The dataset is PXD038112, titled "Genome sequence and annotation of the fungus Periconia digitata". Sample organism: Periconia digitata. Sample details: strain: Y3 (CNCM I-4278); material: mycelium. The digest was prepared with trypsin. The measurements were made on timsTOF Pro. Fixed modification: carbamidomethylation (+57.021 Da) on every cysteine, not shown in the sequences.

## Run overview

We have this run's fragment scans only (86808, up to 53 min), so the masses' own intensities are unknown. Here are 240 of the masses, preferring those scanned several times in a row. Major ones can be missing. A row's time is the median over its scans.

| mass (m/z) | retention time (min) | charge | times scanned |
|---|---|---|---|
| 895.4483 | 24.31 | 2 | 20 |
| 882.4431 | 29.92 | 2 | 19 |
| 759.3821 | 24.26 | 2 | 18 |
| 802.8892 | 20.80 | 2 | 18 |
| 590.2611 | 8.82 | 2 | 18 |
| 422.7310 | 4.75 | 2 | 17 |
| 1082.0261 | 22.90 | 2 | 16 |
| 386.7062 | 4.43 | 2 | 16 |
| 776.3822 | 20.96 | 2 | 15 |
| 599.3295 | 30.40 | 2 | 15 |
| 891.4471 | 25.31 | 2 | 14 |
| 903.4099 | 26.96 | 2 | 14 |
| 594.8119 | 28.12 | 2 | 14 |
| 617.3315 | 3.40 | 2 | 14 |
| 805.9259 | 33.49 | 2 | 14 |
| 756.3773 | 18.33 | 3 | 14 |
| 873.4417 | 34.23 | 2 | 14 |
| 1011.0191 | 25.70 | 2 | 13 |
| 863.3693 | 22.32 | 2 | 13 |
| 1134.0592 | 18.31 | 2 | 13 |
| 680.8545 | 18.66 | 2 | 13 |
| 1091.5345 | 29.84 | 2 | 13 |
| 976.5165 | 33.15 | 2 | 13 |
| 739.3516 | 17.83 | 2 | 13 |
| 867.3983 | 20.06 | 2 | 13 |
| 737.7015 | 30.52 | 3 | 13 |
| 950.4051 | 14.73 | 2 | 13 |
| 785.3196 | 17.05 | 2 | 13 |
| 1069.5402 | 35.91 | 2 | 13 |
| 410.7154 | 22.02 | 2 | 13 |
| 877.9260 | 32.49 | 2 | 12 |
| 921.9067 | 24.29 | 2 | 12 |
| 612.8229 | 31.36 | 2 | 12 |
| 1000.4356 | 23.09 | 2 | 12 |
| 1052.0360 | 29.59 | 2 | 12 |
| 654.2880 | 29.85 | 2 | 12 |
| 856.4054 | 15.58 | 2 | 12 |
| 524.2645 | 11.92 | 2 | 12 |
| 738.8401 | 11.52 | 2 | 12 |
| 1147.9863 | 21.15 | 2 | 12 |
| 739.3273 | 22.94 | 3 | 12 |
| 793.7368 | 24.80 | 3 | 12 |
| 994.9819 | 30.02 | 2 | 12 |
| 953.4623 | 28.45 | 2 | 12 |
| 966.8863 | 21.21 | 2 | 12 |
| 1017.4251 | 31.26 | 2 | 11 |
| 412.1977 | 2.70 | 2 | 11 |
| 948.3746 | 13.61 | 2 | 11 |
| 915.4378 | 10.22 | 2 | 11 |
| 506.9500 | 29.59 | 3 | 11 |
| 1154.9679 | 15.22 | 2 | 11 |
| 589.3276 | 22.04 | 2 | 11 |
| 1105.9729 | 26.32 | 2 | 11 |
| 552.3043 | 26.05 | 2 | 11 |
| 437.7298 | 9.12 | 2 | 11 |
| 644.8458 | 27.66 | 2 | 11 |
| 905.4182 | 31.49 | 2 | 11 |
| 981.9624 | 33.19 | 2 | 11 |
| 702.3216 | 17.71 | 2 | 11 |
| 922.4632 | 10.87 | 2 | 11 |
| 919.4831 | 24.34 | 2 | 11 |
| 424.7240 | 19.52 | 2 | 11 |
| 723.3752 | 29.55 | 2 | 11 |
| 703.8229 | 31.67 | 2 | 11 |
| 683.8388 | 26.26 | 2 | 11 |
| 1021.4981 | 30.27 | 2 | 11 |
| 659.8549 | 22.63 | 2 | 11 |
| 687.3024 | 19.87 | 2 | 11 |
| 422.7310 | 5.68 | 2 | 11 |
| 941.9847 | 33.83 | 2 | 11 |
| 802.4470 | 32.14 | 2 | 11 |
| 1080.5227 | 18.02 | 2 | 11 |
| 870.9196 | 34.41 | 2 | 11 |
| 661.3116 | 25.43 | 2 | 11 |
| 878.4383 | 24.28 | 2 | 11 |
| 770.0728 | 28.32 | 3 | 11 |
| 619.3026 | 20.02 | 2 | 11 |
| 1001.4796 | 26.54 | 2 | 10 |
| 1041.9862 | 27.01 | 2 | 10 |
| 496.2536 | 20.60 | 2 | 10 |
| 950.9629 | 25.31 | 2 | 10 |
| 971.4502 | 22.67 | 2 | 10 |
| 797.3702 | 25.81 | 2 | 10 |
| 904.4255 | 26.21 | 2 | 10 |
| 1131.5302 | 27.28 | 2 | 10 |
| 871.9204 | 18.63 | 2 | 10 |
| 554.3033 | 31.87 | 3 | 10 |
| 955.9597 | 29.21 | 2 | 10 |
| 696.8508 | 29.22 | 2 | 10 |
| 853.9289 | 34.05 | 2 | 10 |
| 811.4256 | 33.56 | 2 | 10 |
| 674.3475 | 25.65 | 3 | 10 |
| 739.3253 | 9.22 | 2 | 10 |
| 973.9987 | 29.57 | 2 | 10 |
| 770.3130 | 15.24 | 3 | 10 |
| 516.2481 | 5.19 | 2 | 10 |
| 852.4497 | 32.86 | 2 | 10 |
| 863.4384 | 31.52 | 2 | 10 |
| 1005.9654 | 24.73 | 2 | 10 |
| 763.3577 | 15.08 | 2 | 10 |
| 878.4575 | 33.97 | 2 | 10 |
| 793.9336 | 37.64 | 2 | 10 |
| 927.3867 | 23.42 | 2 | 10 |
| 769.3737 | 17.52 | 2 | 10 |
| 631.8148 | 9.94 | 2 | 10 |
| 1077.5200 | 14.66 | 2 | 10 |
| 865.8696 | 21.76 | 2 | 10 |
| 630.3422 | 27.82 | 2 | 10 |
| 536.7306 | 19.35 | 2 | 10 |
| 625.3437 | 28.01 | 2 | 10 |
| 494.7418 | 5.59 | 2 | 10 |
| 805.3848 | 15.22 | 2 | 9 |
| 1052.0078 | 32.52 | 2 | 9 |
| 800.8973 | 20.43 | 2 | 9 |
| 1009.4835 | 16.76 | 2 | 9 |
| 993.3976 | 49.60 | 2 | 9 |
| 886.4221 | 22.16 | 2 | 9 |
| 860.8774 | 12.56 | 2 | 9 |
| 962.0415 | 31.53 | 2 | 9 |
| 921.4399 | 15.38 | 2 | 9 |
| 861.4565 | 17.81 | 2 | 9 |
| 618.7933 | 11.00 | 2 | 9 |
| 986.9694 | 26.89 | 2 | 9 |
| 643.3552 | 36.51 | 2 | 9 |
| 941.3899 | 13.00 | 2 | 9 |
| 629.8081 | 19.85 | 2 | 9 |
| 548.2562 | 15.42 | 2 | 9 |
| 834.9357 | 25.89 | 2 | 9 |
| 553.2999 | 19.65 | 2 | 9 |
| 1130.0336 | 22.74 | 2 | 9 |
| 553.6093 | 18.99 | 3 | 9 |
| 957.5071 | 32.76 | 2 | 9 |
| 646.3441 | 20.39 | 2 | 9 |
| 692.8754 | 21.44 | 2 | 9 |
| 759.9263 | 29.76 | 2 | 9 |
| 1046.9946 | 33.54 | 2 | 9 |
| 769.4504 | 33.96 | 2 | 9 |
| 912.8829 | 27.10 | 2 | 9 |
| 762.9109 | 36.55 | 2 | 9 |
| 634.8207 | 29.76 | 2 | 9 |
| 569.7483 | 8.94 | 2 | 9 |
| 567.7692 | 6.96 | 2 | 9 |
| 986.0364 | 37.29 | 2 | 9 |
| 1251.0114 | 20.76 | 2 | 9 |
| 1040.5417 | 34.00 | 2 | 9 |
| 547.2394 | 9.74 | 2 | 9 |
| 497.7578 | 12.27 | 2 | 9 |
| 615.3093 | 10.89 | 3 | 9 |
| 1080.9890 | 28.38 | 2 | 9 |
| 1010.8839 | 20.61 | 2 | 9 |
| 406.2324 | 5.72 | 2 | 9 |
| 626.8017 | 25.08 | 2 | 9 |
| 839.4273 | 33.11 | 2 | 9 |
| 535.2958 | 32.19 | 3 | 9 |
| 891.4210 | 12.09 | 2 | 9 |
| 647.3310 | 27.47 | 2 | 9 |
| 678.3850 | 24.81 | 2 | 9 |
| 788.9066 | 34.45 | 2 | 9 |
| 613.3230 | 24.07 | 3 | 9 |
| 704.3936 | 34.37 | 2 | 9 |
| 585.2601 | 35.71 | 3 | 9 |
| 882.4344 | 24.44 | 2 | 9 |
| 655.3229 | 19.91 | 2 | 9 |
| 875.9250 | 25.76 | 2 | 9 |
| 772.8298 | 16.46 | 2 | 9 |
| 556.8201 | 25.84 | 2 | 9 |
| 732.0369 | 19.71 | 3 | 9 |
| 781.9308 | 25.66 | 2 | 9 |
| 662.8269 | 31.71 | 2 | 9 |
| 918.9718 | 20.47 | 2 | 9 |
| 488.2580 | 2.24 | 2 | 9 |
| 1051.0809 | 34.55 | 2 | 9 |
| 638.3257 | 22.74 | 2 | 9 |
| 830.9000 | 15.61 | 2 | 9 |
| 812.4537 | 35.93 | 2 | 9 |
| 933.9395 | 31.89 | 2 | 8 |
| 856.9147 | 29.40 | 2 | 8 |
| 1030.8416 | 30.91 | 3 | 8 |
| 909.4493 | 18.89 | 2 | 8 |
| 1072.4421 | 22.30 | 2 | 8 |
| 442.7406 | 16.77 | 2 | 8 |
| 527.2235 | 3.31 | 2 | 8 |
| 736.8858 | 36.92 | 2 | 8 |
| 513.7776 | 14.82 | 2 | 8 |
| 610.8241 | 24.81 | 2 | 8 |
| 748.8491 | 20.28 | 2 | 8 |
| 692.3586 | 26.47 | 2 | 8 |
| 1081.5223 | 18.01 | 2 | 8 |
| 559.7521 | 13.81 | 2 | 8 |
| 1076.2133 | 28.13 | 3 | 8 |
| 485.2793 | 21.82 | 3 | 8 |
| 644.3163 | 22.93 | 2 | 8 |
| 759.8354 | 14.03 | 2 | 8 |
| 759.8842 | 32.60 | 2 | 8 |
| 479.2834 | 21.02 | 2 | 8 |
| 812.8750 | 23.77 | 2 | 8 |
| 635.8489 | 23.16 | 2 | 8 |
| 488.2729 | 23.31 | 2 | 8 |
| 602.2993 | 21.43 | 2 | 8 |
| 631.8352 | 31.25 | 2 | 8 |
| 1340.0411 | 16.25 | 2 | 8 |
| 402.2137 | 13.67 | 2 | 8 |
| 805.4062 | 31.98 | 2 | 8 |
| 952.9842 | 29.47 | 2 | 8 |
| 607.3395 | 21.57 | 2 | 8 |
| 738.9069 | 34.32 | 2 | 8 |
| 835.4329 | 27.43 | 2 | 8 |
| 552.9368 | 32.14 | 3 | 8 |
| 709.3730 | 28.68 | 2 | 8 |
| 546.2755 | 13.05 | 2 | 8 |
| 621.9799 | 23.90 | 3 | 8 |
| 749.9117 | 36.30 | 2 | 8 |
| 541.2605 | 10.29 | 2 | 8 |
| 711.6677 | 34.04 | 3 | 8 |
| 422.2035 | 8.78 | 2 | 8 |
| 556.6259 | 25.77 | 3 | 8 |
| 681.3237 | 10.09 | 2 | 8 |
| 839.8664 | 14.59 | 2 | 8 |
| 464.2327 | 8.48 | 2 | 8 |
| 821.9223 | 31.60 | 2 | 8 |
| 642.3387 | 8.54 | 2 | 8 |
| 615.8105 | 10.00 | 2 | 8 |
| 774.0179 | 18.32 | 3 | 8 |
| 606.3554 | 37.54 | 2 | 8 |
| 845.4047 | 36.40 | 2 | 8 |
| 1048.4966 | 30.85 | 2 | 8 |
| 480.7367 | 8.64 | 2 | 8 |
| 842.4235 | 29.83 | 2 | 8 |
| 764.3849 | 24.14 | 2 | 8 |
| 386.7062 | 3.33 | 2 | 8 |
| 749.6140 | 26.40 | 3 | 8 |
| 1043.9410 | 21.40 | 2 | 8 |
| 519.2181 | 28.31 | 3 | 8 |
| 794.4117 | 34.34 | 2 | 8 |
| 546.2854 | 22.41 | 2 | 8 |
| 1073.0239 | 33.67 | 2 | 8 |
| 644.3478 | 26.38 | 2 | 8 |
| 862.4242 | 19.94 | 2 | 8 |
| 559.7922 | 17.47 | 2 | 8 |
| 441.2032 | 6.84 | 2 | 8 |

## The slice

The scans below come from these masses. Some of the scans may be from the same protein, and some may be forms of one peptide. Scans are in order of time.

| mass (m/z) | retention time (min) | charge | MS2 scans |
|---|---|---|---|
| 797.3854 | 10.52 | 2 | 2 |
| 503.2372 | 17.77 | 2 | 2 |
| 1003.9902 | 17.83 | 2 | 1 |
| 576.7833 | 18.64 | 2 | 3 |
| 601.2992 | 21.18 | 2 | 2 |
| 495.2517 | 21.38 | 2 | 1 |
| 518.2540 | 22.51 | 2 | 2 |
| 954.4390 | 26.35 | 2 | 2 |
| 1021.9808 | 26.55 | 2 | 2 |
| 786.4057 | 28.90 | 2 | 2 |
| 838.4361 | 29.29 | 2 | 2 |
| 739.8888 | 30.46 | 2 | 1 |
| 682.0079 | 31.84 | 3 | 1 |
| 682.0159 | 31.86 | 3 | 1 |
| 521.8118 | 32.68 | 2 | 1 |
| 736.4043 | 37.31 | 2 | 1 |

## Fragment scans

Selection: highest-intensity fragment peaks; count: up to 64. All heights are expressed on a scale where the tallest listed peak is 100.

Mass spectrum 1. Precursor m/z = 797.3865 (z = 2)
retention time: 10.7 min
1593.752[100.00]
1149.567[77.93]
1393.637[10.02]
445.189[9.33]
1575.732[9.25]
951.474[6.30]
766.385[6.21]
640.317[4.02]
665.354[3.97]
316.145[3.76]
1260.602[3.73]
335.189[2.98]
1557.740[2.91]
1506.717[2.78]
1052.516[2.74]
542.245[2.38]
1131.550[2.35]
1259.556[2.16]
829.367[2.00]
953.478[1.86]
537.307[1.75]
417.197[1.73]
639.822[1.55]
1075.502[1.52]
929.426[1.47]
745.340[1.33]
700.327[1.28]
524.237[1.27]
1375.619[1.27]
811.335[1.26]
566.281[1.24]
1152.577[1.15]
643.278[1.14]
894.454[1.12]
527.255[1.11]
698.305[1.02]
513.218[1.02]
Annotated peaks: 335.189 (y3 +TSK), 665.354 (y6 +QTT), 766.385 (y7 +T), 894.454 (y8 +Q), 951.474 (y9 +G), 1052.516 (y10 +T), 1149.567 (y11 +P), 639.822 (y12++ +E), 1393.637 (y13 +D), 1506.717 (y14 +L), 316.145 (b3 +SLD), 445.189 (b4 +E), 542.245 (b5 +P), 643.278 (b6 +T), 700.327 (b7 +G), 929.426 (b9 +QT), 1259.556 (b12 +QTT), 1131.550 (y11-H2O), 566.281 (y11-H2O++), 1260.602 (y12-H2O), 1375.619 (y13-H2O), 745.340 (y14-NH3++), 524.237 (b5-H2O), 811.335 (b8-NH3), 417.197 (a4), 1593.752 (precursor)
Interpretation: SLDEPTGQTQTTTSK
Reliability: confident, 99%

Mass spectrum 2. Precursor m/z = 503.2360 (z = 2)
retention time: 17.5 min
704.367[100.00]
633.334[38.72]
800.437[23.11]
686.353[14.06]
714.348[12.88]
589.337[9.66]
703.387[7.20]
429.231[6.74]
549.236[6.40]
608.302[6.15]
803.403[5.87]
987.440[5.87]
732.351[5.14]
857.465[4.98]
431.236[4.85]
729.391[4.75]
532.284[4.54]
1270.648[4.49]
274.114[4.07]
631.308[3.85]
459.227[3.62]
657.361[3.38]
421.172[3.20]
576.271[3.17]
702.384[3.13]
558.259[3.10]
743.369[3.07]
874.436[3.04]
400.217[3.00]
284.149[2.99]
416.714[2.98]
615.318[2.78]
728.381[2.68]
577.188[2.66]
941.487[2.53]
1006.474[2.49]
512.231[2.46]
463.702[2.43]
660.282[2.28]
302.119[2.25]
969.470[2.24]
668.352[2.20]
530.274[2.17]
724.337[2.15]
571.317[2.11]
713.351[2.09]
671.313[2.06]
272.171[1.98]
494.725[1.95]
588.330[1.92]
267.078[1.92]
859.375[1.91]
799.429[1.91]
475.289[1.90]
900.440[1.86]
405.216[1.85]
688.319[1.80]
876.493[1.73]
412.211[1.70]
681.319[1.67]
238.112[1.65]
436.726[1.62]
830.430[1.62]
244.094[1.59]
Annotated peaks: 431.236 (y3 +FHK), 532.284 (y4 +T), 633.334 (y5 +T), 704.367 (y6 +A), 302.119 (b2 +DW), 859.375 (b7), 615.318 (y5-H2O), 686.353 (y6-H2O), 436.726 (y7-H2O++), 274.114 (a2), 494.725 (precursor-NH3++)
Interpretation: DWATTFHK
Reliability: leaning, 75%
Runners-up: another sequence or form (doubtful, 25%)

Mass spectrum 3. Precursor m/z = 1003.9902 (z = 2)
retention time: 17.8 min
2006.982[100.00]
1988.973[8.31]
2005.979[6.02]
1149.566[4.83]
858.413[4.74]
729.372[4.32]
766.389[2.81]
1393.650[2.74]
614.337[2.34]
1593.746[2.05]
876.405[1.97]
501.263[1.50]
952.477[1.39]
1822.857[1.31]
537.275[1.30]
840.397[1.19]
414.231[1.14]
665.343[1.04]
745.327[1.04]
Against scan 1, this peptide measures about 413.21 Da heavier. Recurring here: scan 1's y6, y7 and y11. Moved by the same mass: scan 1's b4 to 858.413 (b9 here).
Annotated peaks: 665.343 (y6), 766.389 (y7 +T), 1149.566 (y11), 1593.746 (y15), 876.405 (y17++ +SA), 1822.857 (y18 +A), 414.231 (b5), 501.263 (b6 +S), 729.372 (b8 +LD), 858.413 (b9 +E), 840.397 (b9-H2O), 2006.982 (precursor)
Interpretation: ALASASLDEPTGQTQTTTSK
Reliability: fairly confident, 90%

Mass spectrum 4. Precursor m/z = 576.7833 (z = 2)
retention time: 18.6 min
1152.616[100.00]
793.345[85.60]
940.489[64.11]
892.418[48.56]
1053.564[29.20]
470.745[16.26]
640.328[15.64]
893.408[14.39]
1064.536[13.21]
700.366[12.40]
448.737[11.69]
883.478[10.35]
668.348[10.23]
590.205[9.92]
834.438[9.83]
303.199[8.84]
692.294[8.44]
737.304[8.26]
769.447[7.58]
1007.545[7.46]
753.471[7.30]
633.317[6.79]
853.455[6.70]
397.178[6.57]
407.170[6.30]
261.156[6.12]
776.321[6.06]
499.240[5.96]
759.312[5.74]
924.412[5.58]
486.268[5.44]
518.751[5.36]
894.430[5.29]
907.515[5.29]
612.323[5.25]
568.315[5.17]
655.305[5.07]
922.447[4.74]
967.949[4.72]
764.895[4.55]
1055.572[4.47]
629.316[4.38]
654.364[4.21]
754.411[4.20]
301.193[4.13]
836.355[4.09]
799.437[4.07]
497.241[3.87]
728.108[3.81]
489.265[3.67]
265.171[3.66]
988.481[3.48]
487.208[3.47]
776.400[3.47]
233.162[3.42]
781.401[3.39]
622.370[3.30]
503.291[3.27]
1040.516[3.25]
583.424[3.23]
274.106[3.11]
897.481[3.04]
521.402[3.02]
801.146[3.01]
Annotated peaks: 303.199 (y3 +VGK), 489.265 (y5 +GE), 633.317 (y7 +GS), 793.345 (y8 +C), 397.178 (y8++), 892.418 (y9 +V), 261.156 (b2 +LF), 776.321 (y8-NH3), 233.162 (a2), 407.170 (int FVC)
Interpretation: LFVCGSGEVGK
Reliability: confident, 98%

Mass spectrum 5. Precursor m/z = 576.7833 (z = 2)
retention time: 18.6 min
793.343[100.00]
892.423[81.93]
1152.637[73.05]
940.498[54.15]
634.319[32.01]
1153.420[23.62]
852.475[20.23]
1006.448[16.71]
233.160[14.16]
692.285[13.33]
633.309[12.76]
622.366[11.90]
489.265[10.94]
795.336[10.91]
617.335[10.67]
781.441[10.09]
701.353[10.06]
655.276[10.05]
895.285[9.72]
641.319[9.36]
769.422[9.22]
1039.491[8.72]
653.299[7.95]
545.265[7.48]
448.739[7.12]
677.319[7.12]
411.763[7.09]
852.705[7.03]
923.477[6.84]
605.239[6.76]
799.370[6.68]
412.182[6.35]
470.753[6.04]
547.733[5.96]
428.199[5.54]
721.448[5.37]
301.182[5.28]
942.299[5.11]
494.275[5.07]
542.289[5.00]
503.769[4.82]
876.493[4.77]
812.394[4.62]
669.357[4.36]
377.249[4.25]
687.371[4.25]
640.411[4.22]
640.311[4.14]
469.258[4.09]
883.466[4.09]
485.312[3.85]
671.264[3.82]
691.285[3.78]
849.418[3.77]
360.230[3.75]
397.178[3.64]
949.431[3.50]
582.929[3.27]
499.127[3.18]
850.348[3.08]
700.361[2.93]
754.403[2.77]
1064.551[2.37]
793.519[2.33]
The same precursor as scan 4 and at about the same time. The peaks in common include scan 4's y5, y7, y8, y8++ and y9.
Annotated peaks: 489.265 (y5), 633.309 (y7 +GS), 793.343 (y8 +C), 397.178 (y8++), 892.423 (y9 +V), 1039.491 (y10 +F), 360.230 (b3 +LFV), 949.431 (b9), 1006.448 (b10 +G)
Interpretation: LFVCGSGEVGK
Reliability: confident, 99%

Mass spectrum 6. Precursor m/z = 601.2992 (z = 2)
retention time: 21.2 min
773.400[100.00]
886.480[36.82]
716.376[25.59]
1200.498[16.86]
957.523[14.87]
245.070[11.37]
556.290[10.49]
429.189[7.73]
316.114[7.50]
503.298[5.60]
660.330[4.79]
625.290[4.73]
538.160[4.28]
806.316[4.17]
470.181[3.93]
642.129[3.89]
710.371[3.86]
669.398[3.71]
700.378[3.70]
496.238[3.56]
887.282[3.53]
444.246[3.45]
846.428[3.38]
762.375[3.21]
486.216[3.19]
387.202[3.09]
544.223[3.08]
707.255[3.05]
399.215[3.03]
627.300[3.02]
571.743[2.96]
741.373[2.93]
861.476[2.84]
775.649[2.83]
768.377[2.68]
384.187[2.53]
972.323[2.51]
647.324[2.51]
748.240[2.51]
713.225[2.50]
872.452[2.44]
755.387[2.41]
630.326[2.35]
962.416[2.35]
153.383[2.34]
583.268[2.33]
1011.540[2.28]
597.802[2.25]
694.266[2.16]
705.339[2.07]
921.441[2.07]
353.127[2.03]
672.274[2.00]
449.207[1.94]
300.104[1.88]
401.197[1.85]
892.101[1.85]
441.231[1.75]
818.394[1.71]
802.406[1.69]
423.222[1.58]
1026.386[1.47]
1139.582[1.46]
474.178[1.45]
Annotated peaks: 716.376 (y6), 773.400 (y7 +G), 387.202 (y7++), 886.480 (y8 +L), 957.523 (y9 +A), 316.114 (b3 +DEA), 429.189 (b4 +L), 486.216 (b5 +G), 583.268 (b6 +P), 755.387 (y7-H2O), 401.197 (a4), 441.231 (int PEIT)
Interpretation: DEALGPEITEK
Reliability: confident, 99%

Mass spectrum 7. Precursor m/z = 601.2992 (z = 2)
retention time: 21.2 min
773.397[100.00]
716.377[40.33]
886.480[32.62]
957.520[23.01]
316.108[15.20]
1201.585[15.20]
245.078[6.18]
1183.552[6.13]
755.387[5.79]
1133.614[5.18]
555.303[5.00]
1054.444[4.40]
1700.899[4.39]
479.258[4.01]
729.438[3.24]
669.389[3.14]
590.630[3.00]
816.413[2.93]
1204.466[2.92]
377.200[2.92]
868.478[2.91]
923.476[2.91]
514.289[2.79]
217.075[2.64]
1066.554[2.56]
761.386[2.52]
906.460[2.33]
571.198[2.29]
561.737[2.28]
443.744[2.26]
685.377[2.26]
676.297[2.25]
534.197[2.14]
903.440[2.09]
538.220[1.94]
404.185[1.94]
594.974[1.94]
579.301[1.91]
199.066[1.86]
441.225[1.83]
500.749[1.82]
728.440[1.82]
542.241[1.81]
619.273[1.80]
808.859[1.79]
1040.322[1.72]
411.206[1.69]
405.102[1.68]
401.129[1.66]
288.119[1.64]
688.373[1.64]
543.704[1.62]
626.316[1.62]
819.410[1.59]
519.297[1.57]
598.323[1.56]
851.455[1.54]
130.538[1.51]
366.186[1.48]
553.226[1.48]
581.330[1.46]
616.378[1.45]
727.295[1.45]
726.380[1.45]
Same precursor as scan 6 and at about the same time. The peaks in common include that scan's b3, y6, y7, y8 and y9.
Annotated peaks: 377.200 (y3 +TEK), 716.377 (y6 +PEI), 773.397 (y7 +G), 886.480 (y8 +L), 443.744 (y8++), 957.520 (y9 +A), 479.258 (y9++), 245.078 (b2 +DE), 316.108 (b3 +A), 755.387 (y7-H2O), 868.478 (y8-H2O), 288.119 (a3), 1201.585 (precursor)
Interpretation: DEALGPEITEK
Reliability: confident, 99%

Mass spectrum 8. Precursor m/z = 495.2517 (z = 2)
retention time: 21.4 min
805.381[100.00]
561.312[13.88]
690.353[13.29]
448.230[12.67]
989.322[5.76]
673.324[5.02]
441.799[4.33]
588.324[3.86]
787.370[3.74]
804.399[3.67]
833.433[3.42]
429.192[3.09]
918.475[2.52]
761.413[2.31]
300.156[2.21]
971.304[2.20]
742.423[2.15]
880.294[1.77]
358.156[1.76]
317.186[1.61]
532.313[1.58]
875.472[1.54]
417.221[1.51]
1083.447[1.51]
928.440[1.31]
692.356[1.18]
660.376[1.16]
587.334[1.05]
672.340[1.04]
Annotated peaks: 317.186 (y3 +AAR), 448.230 (y4 +M), 561.312 (y5 +I), 690.353 (y6 +E), 805.381 (y7 +D), 918.475 (y8 +I), 300.156 (b3 +AID), 429.192 (b4 +E), 673.324 (b6 +IM), 672.340 (y6-H2O), 787.370 (y7-H2O), 358.156 (int IDE)
Interpretation: AIDEIMAAR
Reliability: confident, 99%

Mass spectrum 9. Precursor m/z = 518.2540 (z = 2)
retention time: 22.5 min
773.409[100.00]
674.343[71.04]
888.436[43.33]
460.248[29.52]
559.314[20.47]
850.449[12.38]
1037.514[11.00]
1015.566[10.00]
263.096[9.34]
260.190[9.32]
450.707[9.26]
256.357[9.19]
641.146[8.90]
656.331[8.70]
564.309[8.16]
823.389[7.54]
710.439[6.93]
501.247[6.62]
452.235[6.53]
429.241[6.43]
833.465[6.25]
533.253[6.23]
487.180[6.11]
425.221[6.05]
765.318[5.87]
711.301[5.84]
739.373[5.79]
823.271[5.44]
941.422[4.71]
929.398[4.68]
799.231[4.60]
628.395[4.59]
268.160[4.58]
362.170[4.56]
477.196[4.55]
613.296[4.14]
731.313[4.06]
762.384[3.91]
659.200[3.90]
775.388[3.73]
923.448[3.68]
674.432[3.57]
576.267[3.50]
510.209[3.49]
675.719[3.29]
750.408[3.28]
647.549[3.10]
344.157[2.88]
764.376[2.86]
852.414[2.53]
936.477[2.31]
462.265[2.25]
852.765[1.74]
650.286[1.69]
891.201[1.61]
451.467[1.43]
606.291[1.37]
Annotated peaks: 460.248 (y4), 559.314 (y5 +V), 674.343 (y6 +D), 773.409 (y7 +V), 888.436 (y8 +D), 362.170 (b3 +FDV), 477.196 (b4 +D), 576.267 (b5 +V), 656.331 (y6-H2O), 344.157 (b3-H2O)
Interpretation: FDVDVSTPR
Reliability: confident, 99%

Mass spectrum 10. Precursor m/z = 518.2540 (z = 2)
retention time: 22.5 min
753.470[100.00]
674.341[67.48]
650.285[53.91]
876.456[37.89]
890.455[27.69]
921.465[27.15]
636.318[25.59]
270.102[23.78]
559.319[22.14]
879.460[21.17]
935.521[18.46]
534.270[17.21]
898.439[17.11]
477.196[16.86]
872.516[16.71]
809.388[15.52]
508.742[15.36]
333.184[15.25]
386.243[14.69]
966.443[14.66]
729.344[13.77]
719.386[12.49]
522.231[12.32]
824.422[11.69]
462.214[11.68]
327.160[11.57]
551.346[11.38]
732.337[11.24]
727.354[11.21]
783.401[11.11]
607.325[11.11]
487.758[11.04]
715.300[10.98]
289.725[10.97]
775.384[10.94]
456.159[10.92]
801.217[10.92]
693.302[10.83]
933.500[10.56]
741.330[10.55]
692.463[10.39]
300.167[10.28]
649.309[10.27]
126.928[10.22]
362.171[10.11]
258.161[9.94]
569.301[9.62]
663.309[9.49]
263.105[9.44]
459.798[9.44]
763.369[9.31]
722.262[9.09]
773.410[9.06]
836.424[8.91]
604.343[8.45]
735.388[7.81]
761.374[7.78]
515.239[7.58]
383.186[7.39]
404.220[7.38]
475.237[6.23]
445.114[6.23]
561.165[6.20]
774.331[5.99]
Annotated peaks: 559.319 (y5), 674.341 (y6 +D), 773.410 (y7 +V), 263.105 (b2 +FD), 362.171 (b3 +V), 477.196 (b4 +D), 663.309 (b6 +VS)
Interpretation: FDVDVSTPR
Reliability: tentative, 45%
Runners-up: another sequence or form (tentative, 55%)

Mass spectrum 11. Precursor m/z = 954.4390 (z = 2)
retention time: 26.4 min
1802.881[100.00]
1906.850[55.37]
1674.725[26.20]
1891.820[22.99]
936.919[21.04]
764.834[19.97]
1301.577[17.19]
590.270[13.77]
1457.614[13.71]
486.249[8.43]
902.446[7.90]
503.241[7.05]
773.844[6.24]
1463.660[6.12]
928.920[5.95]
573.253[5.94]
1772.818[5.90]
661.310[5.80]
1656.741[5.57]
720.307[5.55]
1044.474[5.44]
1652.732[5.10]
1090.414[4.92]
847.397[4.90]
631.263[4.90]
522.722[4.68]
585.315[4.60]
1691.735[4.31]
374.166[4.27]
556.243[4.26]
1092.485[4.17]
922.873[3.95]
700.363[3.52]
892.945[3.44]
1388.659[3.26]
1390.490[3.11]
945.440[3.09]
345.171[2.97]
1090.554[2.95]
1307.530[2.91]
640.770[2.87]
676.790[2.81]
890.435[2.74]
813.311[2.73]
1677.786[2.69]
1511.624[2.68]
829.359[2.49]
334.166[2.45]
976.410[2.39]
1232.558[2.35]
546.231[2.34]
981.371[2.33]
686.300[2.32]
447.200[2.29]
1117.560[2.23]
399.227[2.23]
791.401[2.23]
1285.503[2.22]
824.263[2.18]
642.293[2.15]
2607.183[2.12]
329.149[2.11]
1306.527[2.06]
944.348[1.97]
Annotated peaks: no assignments
Interpretation: no confident match

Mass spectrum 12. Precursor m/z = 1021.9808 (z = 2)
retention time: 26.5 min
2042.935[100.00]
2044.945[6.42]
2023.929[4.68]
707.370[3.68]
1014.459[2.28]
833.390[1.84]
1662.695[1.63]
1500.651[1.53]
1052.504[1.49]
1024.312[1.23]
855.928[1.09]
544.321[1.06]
Annotated peaks: 833.390 (y7), 1662.695 (y15), 544.321 (b5), 707.370 (b6 +Y), 1052.504 (b10)
Interpretation: PLAVYYGSNSGTCEALANR
Reliability: fairly confident, 90%

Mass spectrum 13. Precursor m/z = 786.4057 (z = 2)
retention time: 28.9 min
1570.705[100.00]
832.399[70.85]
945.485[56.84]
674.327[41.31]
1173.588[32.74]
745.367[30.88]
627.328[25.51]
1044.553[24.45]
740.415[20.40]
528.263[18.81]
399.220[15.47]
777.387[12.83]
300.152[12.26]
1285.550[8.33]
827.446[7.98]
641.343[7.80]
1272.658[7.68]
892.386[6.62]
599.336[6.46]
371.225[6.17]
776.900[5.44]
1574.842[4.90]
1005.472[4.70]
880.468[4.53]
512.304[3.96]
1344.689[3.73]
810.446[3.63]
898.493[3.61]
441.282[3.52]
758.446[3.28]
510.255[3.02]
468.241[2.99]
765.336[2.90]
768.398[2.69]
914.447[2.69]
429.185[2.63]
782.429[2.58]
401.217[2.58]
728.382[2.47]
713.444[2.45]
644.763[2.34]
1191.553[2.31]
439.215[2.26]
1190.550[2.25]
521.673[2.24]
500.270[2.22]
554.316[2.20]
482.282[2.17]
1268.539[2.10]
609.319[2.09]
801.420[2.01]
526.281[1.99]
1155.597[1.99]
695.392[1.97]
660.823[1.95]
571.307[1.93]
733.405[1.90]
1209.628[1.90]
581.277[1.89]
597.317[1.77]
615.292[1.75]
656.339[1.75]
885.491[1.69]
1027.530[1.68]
Annotated peaks: 674.327 (y6), 745.367 (y7 +A), 832.399 (y8 +S), 945.485 (y9 +L), 1044.553 (y10 +V), 1173.588 (y11 +E), 1272.658 (y12 +V), 300.152 (b3 +VEA), 399.220 (b4 +V), 528.263 (b5 +E), 627.328 (b6 +V), 740.415 (b7 +L), 827.446 (b8 +S), 898.493 (b9 +A), 1209.628 (b12 +PDV), 1027.530 (y10-NH3), 1155.597 (y11-H2O), 510.255 (b5-H2O), 609.319 (b6-H2O), 880.468 (b9-H2O), 371.225 (a4), 500.270 (a5), 599.336 (a6)
Interpretation: VEAVEVLSAPDVSEK
Reliability: confident, 99%

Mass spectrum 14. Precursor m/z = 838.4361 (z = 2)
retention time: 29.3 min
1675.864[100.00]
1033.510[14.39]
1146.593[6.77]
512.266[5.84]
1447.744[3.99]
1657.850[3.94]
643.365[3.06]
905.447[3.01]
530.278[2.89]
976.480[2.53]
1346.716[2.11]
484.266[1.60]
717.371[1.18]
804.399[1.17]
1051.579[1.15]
Annotated peaks: 717.371 (y6), 804.399 (y7 +S), 905.447 (y8 +T), 976.480 (y9 +A), 1033.510 (y10 +G), 1146.593 (y11 +I), 1346.716 (y13 +SL), 1447.744 (y14 +T), 530.278 (b5), 643.365 (b6 +I), 512.266 (b5-H2O), 1675.864 (precursor)
Interpretation: DLTSLIGATSDEPTKK
Reliability: confident, 99%

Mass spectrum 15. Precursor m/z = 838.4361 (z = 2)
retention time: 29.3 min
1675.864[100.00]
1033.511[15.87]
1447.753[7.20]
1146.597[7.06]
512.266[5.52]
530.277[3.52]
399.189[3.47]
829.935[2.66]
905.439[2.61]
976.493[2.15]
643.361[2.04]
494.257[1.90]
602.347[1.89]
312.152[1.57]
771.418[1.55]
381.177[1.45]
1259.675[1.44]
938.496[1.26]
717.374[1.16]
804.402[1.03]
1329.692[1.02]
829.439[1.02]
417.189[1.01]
Same precursor as scan 14 and at about the same time. The peaks in common include that scan's b6, y6, y7, y8, y9, y10, y11 and y14.
Annotated peaks: 602.347 (y5), 717.374 (y6 +D), 804.402 (y7 +S), 905.439 (y8 +T), 976.493 (y9 +A), 1033.511 (y10 +G), 1146.597 (y11 +I), 1259.675 (y12 +L), 1447.753 (y14 +TS), 417.189 (b4), 530.277 (b5 +L), 643.361 (b6 +I), 771.418 (b8 +GA), 1329.692 (y13-NH3), 312.152 (b3-H2O), 399.189 (b4-H2O), 512.266 (b5-H2O), 829.439 (precursor-H2O++), 1675.864 (precursor)
Interpretation: DLTSLIGATSDEPTKK
Reliability: confident, 99%

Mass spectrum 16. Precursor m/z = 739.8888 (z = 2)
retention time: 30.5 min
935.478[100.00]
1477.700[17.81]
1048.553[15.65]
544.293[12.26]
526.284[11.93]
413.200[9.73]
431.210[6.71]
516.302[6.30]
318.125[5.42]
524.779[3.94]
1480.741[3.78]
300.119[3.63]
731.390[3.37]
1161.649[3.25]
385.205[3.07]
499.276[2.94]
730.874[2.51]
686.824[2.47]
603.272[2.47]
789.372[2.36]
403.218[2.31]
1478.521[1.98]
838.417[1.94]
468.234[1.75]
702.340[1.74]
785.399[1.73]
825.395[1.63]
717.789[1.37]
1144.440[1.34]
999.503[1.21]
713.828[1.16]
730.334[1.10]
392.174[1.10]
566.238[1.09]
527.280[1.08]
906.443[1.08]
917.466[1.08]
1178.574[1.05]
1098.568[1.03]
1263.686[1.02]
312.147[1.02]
Annotated peaks: 935.478 (y8), 468.234 (y8++), 1048.553 (y9 +L), 524.779 (y9++), 431.210 (b4), 544.293 (b5 +L), 917.466 (y8-H2O), 413.200 (b4-H2O), 526.284 (b5-H2O), 403.218 (a4), 516.302 (a5), 730.874 (precursor-H2O++)
Interpretation: TITDLVTEQYAPK
Reliability: tentative, 45%
Runners-up: another sequence or form (tentative, 55%)

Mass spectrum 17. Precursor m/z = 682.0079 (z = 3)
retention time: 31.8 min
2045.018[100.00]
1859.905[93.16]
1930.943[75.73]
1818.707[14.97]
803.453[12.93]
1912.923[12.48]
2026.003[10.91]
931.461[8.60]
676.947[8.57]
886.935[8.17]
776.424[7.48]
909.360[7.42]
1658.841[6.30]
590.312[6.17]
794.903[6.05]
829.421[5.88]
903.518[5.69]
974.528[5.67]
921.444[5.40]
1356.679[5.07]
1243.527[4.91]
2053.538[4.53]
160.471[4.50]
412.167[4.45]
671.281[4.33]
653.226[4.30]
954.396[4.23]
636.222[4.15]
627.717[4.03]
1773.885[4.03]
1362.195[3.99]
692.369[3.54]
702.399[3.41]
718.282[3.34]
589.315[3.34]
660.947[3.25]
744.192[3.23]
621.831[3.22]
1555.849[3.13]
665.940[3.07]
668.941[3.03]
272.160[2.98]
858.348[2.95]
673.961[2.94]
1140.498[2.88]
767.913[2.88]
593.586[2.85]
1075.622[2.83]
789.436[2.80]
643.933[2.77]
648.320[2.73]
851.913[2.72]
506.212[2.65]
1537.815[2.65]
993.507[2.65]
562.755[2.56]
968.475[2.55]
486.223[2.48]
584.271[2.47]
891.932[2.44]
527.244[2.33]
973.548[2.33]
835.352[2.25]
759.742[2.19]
Annotated peaks: 589.315 (y5), 702.399 (y6 +I), 803.453 (y7 +T), 973.548 (y9 +AV), 829.421 (y16++), 886.935 (y17++ +D), 1859.905 (y18 +S), 1930.943 (y19 +A), 272.160 (b3 +IAS), 921.444 (y18-H2O++), 1912.923 (y19-H2O), 527.244 (b11-H2O++), 562.755 (b12-H2O++)
Interpretation: IASDAGNHGFTAVTIDVLDK
Reliability: fairly confident, 90%

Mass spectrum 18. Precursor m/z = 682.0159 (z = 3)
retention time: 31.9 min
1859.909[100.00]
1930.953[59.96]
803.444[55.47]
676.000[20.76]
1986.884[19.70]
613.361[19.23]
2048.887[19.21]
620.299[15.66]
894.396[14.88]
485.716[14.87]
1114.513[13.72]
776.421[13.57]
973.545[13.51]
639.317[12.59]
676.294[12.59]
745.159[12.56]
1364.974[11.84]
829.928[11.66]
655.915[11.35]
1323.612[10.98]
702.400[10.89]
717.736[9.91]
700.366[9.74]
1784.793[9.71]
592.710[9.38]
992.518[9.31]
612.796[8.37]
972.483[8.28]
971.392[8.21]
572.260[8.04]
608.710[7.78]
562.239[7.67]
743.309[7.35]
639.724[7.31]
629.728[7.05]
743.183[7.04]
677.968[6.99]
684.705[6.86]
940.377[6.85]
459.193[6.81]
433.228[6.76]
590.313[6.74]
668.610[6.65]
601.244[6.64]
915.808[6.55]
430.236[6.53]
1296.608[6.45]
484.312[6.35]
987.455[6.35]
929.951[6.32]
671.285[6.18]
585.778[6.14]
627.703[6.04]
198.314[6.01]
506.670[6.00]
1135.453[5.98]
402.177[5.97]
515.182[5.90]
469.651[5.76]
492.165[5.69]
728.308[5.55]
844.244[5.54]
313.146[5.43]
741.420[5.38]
The same precursor as scan 17 and at about the same time. Recurring here: scan 17's y6, y7, y9, y18 and y19.
Annotated peaks: 702.400 (y6), 803.444 (y7 +T), 973.545 (y9 +AV), 1859.909 (y18), 1930.953 (y19 +A), 485.716 (b10++), 612.796 (b13-NH3++), 676.000 (precursor-H2O+++)
Interpretation: IASDAGNHGFTAVTIDVLDK
Reliability: fairly confident, 90%

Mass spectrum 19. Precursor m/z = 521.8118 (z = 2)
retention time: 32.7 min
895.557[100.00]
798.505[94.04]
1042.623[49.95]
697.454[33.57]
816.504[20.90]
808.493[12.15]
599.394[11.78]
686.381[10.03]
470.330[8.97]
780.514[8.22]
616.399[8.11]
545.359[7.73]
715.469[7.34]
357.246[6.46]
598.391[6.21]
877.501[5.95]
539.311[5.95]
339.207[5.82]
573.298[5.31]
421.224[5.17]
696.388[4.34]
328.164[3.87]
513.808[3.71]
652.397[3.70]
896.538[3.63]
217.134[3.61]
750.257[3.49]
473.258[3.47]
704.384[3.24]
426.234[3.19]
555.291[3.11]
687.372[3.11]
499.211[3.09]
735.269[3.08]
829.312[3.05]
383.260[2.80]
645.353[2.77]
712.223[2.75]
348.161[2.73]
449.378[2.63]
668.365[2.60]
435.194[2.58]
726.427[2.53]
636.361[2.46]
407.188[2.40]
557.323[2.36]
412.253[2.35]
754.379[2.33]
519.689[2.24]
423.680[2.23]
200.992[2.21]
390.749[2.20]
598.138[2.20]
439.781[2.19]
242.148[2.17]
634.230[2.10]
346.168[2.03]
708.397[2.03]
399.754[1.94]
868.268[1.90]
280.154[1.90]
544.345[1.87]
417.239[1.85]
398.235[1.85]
Annotated peaks: 357.246 (y3 +PLK), 470.330 (y4 +L), 598.391 (y5 +Q), 697.454 (y6 +V), 798.505 (y7 +T), 399.754 (y7++), 895.557 (y8 +P), 573.298 (b5), 686.381 (b6 +L), 390.749 (y7-H2O++), 328.164 (b3-H2O), 555.291 (b5-H2O), 668.365 (b6-H2O), 217.134 (a2), 1042.623 (precursor), 242.148 (int QL), 426.234 (int PTVQ), 539.311 (int PTVQL)
Interpretation: FPTVQLPLK
Reliability: confident, 99%

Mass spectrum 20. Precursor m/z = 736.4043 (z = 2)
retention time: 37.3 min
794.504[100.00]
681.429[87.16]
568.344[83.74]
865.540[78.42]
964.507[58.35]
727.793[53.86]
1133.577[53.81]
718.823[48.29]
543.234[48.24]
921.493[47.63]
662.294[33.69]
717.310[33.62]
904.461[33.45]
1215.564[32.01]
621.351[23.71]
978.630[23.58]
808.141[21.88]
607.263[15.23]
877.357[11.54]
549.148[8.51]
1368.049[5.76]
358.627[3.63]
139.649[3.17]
Annotated peaks: 568.344 (y5), 681.429 (y6 +L), 794.504 (y7 +I), 865.540 (y8 +A), 978.630 (y9 +L), 607.263 (b6), 904.461 (b9 +AIL)
Interpretation: SAGDYLAILPINPK
Reliability: fairly confident, 90%

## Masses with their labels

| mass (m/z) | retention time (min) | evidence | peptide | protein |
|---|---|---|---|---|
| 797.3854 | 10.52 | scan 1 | SLDEPTGQTQTTTSK | Bifunctional cytochrome P450/NADPH--P450 reductase (A0A9W4U2V0) |
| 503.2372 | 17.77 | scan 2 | DWATTFHK (uncertain) | Bifunctional cytochrome P450/NADPH--P450 reductase (A0A9W4U2V0), if the peptide is right |
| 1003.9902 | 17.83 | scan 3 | ALASASLDEPTGQTQTTTSK | Bifunctional cytochrome P450/NADPH--P450 reductase (A0A9W4U2V0) |
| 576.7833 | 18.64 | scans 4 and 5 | LFVCGSGEVGK | Bifunctional cytochrome P450/NADPH--P450 reductase (A0A9W4U2V0) |
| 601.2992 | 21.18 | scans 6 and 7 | DEALGPEITEK | Bifunctional cytochrome P450/NADPH--P450 reductase (A0A9W4U2V0) |
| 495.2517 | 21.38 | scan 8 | AIDEIMAAR | Bifunctional cytochrome P450/NADPH--P450 reductase (A0A9W4U2V0) |
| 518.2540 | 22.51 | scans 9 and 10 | FDVDVSTPR | Bifunctional cytochrome P450/NADPH--P450 reductase (A0A9W4U2V0) |
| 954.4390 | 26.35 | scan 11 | not assigned | - |
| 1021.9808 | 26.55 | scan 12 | PLAVYYGSNSGTCEALANR | Bifunctional cytochrome P450/NADPH--P450 reductase (A0A9W4U2V0) |
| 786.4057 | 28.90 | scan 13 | VEAVEVLSAPDVSEK | Bifunctional cytochrome P450/NADPH--P450 reductase (A0A9W4U2V0) |
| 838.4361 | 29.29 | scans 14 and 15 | DLTSLIGATSDEPTKK | Bifunctional cytochrome P450/NADPH--P450 reductase (A0A9W4U2V0) |
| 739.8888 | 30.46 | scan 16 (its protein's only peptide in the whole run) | TITDLVTEQYAPK (only a guess) | SLX4, if the peptide is right (rests on one peptide) |
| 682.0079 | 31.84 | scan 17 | IASDAGNHGFTAVTIDVLDK | Bifunctional cytochrome P450/NADPH--P450 reductase (A0A9W4U2V0) |
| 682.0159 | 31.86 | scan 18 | IASDAGNHGFTAVTIDVLDK | Bifunctional cytochrome P450/NADPH--P450 reductase (A0A9W4U2V0) |
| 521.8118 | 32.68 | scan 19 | FPTVQLPLK | Bifunctional cytochrome P450/NADPH--P450 reductase (A0A9W4U2V0) |
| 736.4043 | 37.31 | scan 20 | SAGDYLAILPINPK | Bifunctional cytochrome P450/NADPH--P450 reductase (A0A9W4U2V0) |

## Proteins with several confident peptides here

- Scans 1, 3, 4, 5, 6, 7, 8, 9, 12, 13, 14, 15, 17, 18, 19 and 20: 12 peptides of Bifunctional cytochrome P450/NADPH--P450 reductase (PDIGIT_LOCUS1209, A0A9W4U2V0). These scans cover residues 470-489, 496-534, 600-608, 660-668, 681-695, 709-722, 776-791, 798-808, 819-827 and 1011-1021 of its 1066 residues. Scans 2 and 10 may belong here too.